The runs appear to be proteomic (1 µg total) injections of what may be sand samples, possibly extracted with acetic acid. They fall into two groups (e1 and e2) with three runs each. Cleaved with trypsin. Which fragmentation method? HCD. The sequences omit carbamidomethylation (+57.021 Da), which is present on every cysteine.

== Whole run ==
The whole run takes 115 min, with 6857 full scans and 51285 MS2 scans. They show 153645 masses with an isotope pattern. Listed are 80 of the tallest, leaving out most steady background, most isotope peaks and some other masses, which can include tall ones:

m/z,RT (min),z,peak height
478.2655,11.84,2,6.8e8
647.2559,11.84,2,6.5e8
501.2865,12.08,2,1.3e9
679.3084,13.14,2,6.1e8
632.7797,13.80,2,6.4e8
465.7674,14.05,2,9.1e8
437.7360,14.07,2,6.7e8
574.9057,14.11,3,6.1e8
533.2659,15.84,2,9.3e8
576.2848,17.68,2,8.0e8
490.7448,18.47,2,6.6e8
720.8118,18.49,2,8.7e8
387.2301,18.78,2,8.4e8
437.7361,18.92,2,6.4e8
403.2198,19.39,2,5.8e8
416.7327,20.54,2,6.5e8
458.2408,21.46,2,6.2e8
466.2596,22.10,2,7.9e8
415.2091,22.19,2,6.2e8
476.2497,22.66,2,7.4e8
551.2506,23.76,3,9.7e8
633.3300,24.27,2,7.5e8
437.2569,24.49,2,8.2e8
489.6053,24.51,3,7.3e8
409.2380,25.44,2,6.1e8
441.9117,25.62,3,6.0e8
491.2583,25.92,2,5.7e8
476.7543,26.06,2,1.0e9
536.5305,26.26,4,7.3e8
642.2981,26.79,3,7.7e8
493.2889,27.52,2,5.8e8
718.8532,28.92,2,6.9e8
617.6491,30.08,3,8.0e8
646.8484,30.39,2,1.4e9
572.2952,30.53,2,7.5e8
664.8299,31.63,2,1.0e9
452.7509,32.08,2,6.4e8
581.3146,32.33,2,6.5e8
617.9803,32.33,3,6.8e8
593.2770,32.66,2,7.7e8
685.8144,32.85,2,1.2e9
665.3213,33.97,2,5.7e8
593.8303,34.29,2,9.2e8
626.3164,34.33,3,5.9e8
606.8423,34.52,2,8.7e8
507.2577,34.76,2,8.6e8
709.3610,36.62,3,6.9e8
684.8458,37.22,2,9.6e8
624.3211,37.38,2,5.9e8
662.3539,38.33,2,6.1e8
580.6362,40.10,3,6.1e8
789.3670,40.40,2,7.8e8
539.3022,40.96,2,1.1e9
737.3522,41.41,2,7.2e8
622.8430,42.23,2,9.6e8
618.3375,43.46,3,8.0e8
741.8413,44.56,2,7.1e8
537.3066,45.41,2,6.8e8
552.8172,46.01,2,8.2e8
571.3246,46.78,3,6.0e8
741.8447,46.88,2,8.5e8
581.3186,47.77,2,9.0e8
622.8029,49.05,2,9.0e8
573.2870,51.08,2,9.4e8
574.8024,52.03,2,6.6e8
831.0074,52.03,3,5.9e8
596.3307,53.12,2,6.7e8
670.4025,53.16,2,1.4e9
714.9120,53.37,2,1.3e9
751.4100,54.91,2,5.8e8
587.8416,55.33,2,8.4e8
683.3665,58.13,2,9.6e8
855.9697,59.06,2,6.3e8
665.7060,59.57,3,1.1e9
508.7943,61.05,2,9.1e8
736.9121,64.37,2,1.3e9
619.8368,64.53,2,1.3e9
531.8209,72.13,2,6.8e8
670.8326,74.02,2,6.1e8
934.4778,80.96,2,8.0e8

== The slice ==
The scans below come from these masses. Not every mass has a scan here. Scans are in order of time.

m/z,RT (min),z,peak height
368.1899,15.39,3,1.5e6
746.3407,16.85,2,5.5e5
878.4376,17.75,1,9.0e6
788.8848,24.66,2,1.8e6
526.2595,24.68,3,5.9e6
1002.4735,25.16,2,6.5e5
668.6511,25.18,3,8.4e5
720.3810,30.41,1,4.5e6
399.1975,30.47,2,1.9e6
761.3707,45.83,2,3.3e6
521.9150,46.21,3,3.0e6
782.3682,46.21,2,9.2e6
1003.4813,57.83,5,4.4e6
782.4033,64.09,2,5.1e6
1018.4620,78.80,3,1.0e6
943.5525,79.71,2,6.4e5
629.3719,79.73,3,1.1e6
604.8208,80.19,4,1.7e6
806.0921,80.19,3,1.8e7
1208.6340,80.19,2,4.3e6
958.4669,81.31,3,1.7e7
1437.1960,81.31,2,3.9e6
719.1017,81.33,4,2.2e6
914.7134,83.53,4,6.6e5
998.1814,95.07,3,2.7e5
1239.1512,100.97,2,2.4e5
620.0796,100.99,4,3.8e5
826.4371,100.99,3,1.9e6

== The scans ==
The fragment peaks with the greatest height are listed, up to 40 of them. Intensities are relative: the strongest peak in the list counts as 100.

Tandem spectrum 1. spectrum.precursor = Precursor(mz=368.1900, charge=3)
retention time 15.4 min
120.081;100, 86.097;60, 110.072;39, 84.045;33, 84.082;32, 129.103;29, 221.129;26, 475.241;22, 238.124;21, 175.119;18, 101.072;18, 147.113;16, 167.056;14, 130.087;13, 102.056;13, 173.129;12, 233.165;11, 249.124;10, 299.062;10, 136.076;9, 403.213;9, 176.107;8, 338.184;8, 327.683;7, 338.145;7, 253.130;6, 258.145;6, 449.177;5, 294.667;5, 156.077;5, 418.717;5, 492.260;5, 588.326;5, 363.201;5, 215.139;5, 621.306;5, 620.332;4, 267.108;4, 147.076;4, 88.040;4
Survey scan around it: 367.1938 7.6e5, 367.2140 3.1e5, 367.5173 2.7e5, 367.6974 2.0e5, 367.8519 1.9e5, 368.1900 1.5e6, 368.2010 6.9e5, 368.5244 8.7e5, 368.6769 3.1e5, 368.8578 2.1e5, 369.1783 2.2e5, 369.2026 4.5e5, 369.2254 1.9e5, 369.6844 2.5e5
Fragment annotation: y1 147.113, y5++ 327.683, y6++ 363.201, b2 249.124, y1-H2O 129.103, y1-NH3 130.087, y2-NH3 258.145, y7-H2O++ 418.717, y8-H2O++ 492.260, a2 221.129, HE internal 267.108, EAH internal 338.145, imm. E-H2O 84.045, imm. K-NH3 84.082, imm. L/I 86.097, imm. Q 101.072, imm. E 102.056, imm. H 110.072, imm. F 120.081
Match: TFEAHELQK
Probability: 0.99

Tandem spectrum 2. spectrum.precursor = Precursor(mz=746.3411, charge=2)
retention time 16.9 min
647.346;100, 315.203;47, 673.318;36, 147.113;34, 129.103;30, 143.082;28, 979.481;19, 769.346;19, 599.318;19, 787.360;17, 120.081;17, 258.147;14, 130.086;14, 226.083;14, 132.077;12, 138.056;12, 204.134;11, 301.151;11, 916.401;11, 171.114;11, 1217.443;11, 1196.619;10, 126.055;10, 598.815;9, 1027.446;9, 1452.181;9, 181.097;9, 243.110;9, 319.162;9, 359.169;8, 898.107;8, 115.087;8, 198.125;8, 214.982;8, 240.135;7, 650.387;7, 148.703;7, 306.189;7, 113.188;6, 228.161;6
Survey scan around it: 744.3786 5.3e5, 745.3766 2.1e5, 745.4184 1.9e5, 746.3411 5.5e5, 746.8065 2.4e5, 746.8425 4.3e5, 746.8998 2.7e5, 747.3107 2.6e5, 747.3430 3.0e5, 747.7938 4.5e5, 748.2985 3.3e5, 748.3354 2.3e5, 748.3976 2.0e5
Fragment annotation: y1 147.113, y2 204.134, y3 319.162, y6 673.318, y7 787.360, b2 143.082, b4 301.151, y1-H2O 129.103, y1-NH3 130.086, y7-H2O 769.346, b10-NH3 1027.446, a2 115.087, imm. F 120.081
Match: AAASFQENPQEDGK
Probability: 0.99

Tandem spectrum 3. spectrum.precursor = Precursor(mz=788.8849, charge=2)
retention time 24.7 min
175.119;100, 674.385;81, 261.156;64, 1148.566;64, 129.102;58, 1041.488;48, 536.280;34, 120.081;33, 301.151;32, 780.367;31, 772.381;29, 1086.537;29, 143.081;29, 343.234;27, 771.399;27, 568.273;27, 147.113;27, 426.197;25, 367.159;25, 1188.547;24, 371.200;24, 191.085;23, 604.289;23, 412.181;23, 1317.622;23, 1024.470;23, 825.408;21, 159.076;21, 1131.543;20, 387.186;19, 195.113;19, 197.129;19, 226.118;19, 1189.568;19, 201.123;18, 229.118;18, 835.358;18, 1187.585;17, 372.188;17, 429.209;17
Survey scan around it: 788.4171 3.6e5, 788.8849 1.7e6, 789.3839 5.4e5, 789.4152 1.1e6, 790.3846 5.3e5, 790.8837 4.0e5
Fragment annotation: y1 147.113, y2 261.156, y4 536.280, y10 1148.566, b3 301.151, b4 429.209, b8 825.408, b10 1041.488, b11 1188.547, y1-H2O 129.102, y3-NH3 372.188, y10-NH3 1131.543, b4-NH3 412.181, b10-NH3 1024.470, p-NH3++ 780.367, GELS internal 387.186, imm. F 120.081
Match: KGDQPGELSEFQNK
Probability: 0.99

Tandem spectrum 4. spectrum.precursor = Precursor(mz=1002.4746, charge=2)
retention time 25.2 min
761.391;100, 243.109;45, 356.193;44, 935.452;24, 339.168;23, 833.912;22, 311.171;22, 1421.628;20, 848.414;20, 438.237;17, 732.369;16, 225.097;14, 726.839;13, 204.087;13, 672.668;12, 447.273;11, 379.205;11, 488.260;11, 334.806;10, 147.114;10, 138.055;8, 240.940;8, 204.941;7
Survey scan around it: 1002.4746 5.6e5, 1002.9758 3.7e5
Fragment annotation: y1 147.114, y3 379.205, y7 761.391, y8 848.414, y9 935.452, y14 1421.628, b2 243.109, b3 356.193, b2-H2O 225.097, b3-NH3 339.168, b4-NH3 438.237
Match: QNIVQGGENESSPPSTTMK
Probability: 0.90

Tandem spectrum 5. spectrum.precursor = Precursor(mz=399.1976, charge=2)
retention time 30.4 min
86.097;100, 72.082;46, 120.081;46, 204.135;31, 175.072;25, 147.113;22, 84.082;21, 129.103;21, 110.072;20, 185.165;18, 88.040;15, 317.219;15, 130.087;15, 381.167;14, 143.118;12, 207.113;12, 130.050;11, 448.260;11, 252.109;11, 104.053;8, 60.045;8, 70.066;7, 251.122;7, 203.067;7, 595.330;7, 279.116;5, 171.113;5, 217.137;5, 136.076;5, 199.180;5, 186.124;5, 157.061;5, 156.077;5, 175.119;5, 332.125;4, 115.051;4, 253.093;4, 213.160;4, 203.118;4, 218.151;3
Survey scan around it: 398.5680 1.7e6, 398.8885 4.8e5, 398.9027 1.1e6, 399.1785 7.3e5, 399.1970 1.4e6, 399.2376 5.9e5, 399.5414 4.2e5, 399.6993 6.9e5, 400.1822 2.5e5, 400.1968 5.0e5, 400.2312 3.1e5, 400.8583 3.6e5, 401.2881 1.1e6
Fragment annotation: y1 147.113, y2 204.135, y3 317.219, y4 448.260, y5 595.330, b2 203.067, y1-H2O 129.103, y1-NH3 130.087, y2-H2O 186.124, b3-H2O 332.125, a1 88.040, a2 175.072, IG-CO internal 143.118, IG internal 171.113, FM-CO internal 251.122, FM internal 279.116, imm. S 60.045, imm. K-NH3 84.082, imm. L/I 86.097, imm. M 104.053, imm. F 120.081
Match: DSFMIGK
Probability: 0.99

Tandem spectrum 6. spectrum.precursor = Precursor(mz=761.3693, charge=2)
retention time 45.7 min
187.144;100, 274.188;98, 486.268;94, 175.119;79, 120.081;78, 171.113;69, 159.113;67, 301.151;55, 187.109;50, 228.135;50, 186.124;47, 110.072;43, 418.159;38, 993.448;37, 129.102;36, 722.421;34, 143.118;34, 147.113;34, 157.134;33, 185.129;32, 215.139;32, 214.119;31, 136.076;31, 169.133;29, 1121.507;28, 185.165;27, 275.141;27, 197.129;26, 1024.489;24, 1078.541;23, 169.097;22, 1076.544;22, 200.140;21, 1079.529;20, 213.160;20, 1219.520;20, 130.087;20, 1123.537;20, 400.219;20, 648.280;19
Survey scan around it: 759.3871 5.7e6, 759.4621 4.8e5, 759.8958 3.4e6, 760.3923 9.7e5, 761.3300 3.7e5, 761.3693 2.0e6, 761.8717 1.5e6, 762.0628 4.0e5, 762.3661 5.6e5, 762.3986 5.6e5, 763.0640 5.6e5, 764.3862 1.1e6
Fragment annotation: y1 175.119, y2 274.188, y4 486.268, y8 993.448, y9 1121.507, b2 187.109, b3 301.151, b4 400.219, b2-H2O 169.097, a2 159.113, imm. F 120.081
Match: SVNVQFNMDPDVR via the M+1 peak
Probability: 0.99

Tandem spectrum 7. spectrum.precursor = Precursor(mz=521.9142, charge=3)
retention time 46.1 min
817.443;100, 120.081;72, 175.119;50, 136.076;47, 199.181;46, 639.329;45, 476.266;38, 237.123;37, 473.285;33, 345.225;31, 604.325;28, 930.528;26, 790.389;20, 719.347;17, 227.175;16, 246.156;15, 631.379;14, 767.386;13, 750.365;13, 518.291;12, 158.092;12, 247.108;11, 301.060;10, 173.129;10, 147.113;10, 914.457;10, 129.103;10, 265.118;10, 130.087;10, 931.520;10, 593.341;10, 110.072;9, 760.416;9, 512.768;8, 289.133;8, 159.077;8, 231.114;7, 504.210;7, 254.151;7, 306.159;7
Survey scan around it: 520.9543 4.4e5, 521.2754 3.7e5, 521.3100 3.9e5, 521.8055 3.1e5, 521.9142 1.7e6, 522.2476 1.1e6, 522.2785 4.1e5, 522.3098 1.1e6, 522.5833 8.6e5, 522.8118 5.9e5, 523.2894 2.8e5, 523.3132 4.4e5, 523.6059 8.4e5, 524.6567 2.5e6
Fragment annotation: y1 175.119, y2 246.156, y3 345.225, y4 473.285, y5 604.325, y6 719.347, y7 790.389, b2 159.077, y1-NH3 158.092, b3-H2O 254.151
Match: GTLQNMEADMQVAR
Probability: 0.99
Likely co-fragmented peptide: TYEGAQFQYGIMR [z=3] - b2 265.118, y2 306.159, y4 476.266, y5 639.329, y6 767.386, y7 914.457

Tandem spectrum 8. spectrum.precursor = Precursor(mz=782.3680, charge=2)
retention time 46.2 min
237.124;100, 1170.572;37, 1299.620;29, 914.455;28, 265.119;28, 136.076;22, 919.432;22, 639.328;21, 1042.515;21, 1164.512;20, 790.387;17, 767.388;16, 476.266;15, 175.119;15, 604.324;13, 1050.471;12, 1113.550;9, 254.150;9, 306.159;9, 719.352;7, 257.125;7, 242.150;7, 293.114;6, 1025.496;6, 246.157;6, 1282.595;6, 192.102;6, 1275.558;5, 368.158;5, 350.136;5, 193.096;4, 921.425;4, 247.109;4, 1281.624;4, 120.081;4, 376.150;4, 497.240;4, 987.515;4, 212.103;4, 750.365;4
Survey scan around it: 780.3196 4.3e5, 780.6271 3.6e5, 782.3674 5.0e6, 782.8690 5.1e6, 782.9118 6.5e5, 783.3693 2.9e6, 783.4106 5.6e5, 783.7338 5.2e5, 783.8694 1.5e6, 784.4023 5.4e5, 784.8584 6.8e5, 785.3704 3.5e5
Same neutral mass as scan 7, at another charge and at about the same time. The peaks in common include scan 7's y1, y2, y5, y6 and y7.
Fragment annotation: y1 175.119, y2 246.157, y5 604.324, y6 719.352, y7 790.387, y8 919.432, y9 1050.471, y10 1164.512, y11-NH3 1275.558, b3-H2O 254.150, b5-NH3 497.240
Match: GTLQNMEADMQVAR
Probability: 0.99
Likely co-fragmented peptide: TYEGAQFQYGIMR [z=2] - b2 265.119, y2 306.159, y4 476.266, y5 639.328, y6 767.388, y7 914.455, y8 1042.515, y9 1113.550, y10 1170.572, y11 1299.620

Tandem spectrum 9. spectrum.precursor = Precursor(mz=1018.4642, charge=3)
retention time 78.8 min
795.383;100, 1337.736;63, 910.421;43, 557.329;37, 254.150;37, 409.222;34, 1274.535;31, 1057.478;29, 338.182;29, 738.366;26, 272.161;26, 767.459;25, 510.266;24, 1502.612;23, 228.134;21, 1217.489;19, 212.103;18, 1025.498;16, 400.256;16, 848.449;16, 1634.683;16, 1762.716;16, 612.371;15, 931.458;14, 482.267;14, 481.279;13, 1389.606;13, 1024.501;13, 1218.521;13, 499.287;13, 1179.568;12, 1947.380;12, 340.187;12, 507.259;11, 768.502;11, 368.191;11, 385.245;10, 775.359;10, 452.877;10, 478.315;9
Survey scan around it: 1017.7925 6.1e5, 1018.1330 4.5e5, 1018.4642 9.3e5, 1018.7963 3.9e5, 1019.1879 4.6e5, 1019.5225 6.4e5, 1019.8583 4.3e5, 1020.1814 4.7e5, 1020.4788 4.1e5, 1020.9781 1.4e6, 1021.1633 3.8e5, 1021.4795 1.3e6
Fragment annotation: y2 338.182, y3 409.222, y4 510.266, y6 738.366, y7 795.383, y8 910.421, y9 1057.478, y11 1274.535, y13 1502.612, y15 1762.716, b3 272.161, b4 385.245, b5 499.287, b6 612.371, b3-H2O 254.150, b5-H2O 481.279, b5-NH3 482.267, IN internal 228.134
Match: ASIINISSTMASIEMNNGCFDGPMTAYR via the M+2 peak
Probability: 0.98

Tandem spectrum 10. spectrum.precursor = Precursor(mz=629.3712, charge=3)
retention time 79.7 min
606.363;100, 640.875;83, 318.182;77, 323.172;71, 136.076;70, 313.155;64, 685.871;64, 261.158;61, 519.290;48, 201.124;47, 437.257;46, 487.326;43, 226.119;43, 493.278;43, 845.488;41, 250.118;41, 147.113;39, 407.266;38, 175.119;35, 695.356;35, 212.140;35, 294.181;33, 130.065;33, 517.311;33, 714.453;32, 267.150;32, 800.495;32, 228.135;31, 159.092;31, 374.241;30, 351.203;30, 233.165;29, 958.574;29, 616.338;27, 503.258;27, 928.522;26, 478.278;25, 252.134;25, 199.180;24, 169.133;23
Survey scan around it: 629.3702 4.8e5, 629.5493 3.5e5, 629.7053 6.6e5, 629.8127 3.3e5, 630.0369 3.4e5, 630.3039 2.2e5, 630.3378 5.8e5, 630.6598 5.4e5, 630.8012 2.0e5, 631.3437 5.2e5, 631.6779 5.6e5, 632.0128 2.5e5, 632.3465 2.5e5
Fragment annotation: y1 147.113, y2 261.158, y3 374.241, y4 487.326, y6 714.453, y7 845.488, y8 958.574, y11++ 640.875, b6 493.278, b7 606.363, b10 928.522, AGP internal 226.119, GPP internal 252.134, PPV internal 294.181, PPQ internal 323.172, GPPV internal 351.203, PPVI internal 407.266, PPQLMQ internal 695.356
Match: AAGPPVIPPQLMQVLLNK
Probability: 0.99

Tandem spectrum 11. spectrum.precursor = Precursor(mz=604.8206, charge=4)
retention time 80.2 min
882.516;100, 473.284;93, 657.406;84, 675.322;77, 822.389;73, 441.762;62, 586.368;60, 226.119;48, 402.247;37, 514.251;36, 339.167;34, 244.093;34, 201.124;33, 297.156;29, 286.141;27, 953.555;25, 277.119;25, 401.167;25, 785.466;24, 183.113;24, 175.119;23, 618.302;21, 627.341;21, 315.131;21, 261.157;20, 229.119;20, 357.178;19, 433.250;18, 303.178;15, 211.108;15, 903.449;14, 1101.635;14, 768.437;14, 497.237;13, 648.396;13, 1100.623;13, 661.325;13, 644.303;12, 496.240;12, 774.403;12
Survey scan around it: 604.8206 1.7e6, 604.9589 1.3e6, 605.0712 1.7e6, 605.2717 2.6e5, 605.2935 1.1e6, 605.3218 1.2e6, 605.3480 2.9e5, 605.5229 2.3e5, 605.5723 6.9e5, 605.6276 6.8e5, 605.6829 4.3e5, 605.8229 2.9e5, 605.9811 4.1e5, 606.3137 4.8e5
Fragment annotation: y1 175.119, y2 303.178, y3 402.247, y4 473.284, y5 586.368, y6 657.406, y7 785.466, y8 882.516, y8++ 441.762, y9 953.555, y10 1100.623, b3 286.141, b5 514.251, b6 627.341, b7 774.403, b8 903.449, y7-NH3 768.437, y8-NH3++ 433.250, b5-H2O 496.240, PQ internal 226.119, NE internal 244.093, FE internal 277.119, APQ internal 297.156, NEA internal 315.131, GDID internal 401.167, y10 isotope 1101.635
Match: IGDIDIFEVNEAFAPQALAVQR
Probability: 0.99
Likely co-fragmented peptide: EVQASFETVFGGNWNK [z=3] - b2 229.119, y2 261.157, b3 357.178, y5 618.302, y6 675.322, y7 822.389

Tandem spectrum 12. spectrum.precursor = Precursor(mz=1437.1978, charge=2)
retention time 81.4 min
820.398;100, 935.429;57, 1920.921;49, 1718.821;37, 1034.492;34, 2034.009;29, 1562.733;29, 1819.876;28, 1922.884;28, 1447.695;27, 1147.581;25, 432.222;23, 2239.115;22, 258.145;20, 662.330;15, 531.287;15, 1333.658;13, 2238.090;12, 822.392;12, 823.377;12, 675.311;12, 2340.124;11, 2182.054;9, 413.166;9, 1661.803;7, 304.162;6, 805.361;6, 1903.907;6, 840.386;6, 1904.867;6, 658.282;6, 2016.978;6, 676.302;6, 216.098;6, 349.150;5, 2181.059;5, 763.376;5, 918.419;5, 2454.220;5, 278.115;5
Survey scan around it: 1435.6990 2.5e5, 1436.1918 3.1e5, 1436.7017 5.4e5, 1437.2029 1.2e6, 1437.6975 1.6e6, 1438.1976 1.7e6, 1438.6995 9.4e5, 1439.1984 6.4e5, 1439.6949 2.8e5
Fragment annotation: y2 304.162, y3 432.222, y4 531.287, y5 662.330, y6 763.376, y7 820.398, y8 935.429, y9 1034.492, y10 1147.581, y11 1333.658, y12 1447.695, y13 1562.733, y14 1661.803, y15 1718.821, y16 1819.876, y17 1920.921, y18 2034.009, y19 2181.059, y20 2238.090, b3 258.145, b8 840.386, y17-NH3 1903.907, y18-NH3 2016.978, b7-H2O 675.311, b7-NH3 676.302, b8-H2O 822.392, b8-NH3 823.377, NT internal 216.098, YN internal 278.115, AYN internal 349.150, y19 isotope 2182.054
Match: SVAYNTGFLTTGVDNWLVDGTMVQER
Probability: 0.99

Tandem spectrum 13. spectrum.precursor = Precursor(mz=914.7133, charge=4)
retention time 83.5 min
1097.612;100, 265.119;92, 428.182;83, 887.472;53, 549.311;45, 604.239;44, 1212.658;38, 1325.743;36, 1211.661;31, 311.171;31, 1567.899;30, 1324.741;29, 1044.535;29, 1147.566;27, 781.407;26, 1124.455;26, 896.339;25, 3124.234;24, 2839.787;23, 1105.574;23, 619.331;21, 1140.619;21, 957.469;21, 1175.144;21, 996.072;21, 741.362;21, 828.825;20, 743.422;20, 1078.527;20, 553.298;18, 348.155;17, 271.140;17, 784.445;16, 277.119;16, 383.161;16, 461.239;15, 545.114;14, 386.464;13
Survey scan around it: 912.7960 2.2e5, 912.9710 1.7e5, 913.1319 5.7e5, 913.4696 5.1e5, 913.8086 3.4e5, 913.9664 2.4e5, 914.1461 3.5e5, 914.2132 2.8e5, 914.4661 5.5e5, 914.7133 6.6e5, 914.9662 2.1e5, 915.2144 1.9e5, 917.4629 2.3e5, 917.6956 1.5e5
Fragment annotation: y7 743.422, y9 887.472, y11 1097.612, y11++ 549.311, y12 1211.661, y13 1324.741, b2 265.119, b3 428.182, PVN internal 311.171, PVNLE internal 553.298, PYNND internal 604.239, y12 isotope 1212.658, y13 isotope 1325.743
Match: TYYLPYNNDYEIDPVNLEILNPIGSGHFGVVK via the M+2 peak
Probability: 0.50

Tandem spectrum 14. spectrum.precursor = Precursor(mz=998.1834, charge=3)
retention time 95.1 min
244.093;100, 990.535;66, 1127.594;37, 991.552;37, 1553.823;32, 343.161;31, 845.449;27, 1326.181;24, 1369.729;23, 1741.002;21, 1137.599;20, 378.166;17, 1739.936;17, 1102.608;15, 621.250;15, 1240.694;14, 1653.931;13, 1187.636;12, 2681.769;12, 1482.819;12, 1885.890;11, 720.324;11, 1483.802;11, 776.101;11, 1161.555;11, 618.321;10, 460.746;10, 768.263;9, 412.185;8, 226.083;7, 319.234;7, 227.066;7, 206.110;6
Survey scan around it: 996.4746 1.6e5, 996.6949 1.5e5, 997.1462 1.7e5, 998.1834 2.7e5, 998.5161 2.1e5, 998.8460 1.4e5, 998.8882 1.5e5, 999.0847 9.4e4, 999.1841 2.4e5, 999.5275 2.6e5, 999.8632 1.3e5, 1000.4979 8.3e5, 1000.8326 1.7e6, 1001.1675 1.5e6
Fragment annotation: y9 990.535, y10 1127.594, y11 1240.694, y12 1369.729, y13 1482.819, y14 1553.823, y16 1739.936, b2 244.093, b3 343.161, b5 621.250, b6 720.324, b2-H2O 226.083, b2-NH3 227.066, VYD internal 378.166
Match: DQVYDVAADLYSVAIEIHPTAVLYGNR
Probability: 0.90

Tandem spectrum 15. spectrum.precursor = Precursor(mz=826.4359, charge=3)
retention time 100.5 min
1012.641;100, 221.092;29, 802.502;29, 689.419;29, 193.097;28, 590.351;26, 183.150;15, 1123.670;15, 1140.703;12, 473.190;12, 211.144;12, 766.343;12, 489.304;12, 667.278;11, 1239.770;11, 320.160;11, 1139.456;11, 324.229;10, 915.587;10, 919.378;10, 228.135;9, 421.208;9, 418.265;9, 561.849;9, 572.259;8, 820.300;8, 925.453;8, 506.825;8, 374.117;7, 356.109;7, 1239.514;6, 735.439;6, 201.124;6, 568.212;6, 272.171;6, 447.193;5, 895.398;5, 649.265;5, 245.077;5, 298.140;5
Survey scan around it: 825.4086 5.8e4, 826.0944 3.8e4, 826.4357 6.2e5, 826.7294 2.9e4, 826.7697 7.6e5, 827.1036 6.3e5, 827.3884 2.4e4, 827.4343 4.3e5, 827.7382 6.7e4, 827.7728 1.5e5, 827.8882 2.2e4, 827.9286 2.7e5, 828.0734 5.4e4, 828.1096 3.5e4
Fragment annotation: y4 418.265, y5 489.304, y6 590.351, y7 689.419, y8 802.502, y9 915.587, y10 1012.641, y10++ 506.825, y11 1140.703, y12 1239.770, b2 221.092, b3 320.160, b4 421.208, b6 667.278, b7 766.343, b10 1139.456, y4-NH3++ 201.124, y11-NH3 1123.670, y11-H2O++ 561.849, b6-H2O 649.265, a2 193.097, PL-CO internal 183.150, PL internal 211.144, VQ internal 228.135, ED internal 245.077, PLL internal 324.229, EED-H2O internal 356.109, EED internal 374.117, VTDM internal 447.193, VEED internal 473.190
Match: GYVTDMVEEDVVQPLLVTASAIK
Probability: 0.99

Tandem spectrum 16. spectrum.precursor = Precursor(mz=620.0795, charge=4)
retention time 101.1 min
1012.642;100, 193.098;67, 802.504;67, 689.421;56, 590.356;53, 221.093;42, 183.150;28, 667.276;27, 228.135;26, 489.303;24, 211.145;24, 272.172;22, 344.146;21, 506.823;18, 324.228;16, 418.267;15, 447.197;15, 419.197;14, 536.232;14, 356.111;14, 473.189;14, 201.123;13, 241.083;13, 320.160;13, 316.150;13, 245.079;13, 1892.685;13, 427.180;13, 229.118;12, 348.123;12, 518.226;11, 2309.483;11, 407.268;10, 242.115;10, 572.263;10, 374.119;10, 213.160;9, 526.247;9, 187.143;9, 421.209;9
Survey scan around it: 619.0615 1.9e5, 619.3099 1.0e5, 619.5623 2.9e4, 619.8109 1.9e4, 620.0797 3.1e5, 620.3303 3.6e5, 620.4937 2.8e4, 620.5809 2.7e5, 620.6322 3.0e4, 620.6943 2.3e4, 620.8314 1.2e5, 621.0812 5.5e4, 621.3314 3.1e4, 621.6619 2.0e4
Same neutral mass as scan 15, in a different charge state. Shared peaks include scan 15's b6, y4, y5, y6, y7, y8, y10 and y10++.
Fragment annotation: y4 418.267, y5 489.303, y6 590.356, y7 689.421, y8 802.504, y10 1012.642, y10++ 506.823, b2 221.093, b3 320.160, b4 421.209, b5 536.232, b6 667.276, y4-NH3++ 201.123, b5-H2O 518.226, a2 193.098, PL-CO internal 183.150, PL internal 211.145, LV internal 213.160, VQ internal 228.135, VE internal 229.118, ED internal 245.079, VTD internal 316.150, PLL internal 324.228, EDV internal 344.146, TDM internal 348.123, EED-H2O internal 356.111, EED internal 374.119, VEED internal 473.189
Match: GYVTDMVEEDVVQPLLVTASAIK
Probability: 0.99

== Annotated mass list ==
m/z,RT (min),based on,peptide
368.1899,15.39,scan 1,TFEAHELQK
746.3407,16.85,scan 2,AAASFQENPQEDGK
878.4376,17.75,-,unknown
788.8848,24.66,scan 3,KGDQPGELSEFQNK
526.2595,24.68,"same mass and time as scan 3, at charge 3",KGDQPGELSEFQNK
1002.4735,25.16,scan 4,QNIVQGGENESSPPSTTMK
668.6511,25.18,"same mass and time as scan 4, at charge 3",QNIVQGGENESSPPSTTMK
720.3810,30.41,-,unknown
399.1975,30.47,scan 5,DSFMIGK
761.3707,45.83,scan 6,SVNVQFNMDPDVR via the M+1 peak
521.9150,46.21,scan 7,GTLQNMEADMQVAR
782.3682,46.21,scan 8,GTLQNMEADMQVAR
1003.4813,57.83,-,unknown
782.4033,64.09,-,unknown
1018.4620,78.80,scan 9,ASIINISSTMASIEMNNGCFDGPMTAYR via the M+2 peak
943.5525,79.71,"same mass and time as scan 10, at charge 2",AAGPPVIPPQLMQVLLNK
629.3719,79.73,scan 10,AAGPPVIPPQLMQVLLNK
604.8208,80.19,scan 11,IGDIDIFEVNEAFAPQALAVQR
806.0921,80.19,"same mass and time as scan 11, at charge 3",IGDIDIFEVNEAFAPQALAVQR
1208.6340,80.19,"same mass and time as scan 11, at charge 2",IGDIDIFEVNEAFAPQALAVQR
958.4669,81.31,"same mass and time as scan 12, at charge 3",SVAYNTGFLTTGVDNWLVDGTMVQER
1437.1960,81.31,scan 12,SVAYNTGFLTTGVDNWLVDGTMVQER
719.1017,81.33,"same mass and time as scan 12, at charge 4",SVAYNTGFLTTGVDNWLVDGTMVQER
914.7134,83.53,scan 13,TYYLPYNNDYEIDPVNLEILNPIGSGHFGVVK via the M+2 peak (uncertain)
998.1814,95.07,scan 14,DQVYDVAADLYSVAIEIHPTAVLYGNR
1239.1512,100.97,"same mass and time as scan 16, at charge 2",GYVTDMVEEDVVQPLLVTASAIK
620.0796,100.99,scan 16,GYVTDMVEEDVVQPLLVTASAIK
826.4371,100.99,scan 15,GYVTDMVEEDVVQPLLVTASAIK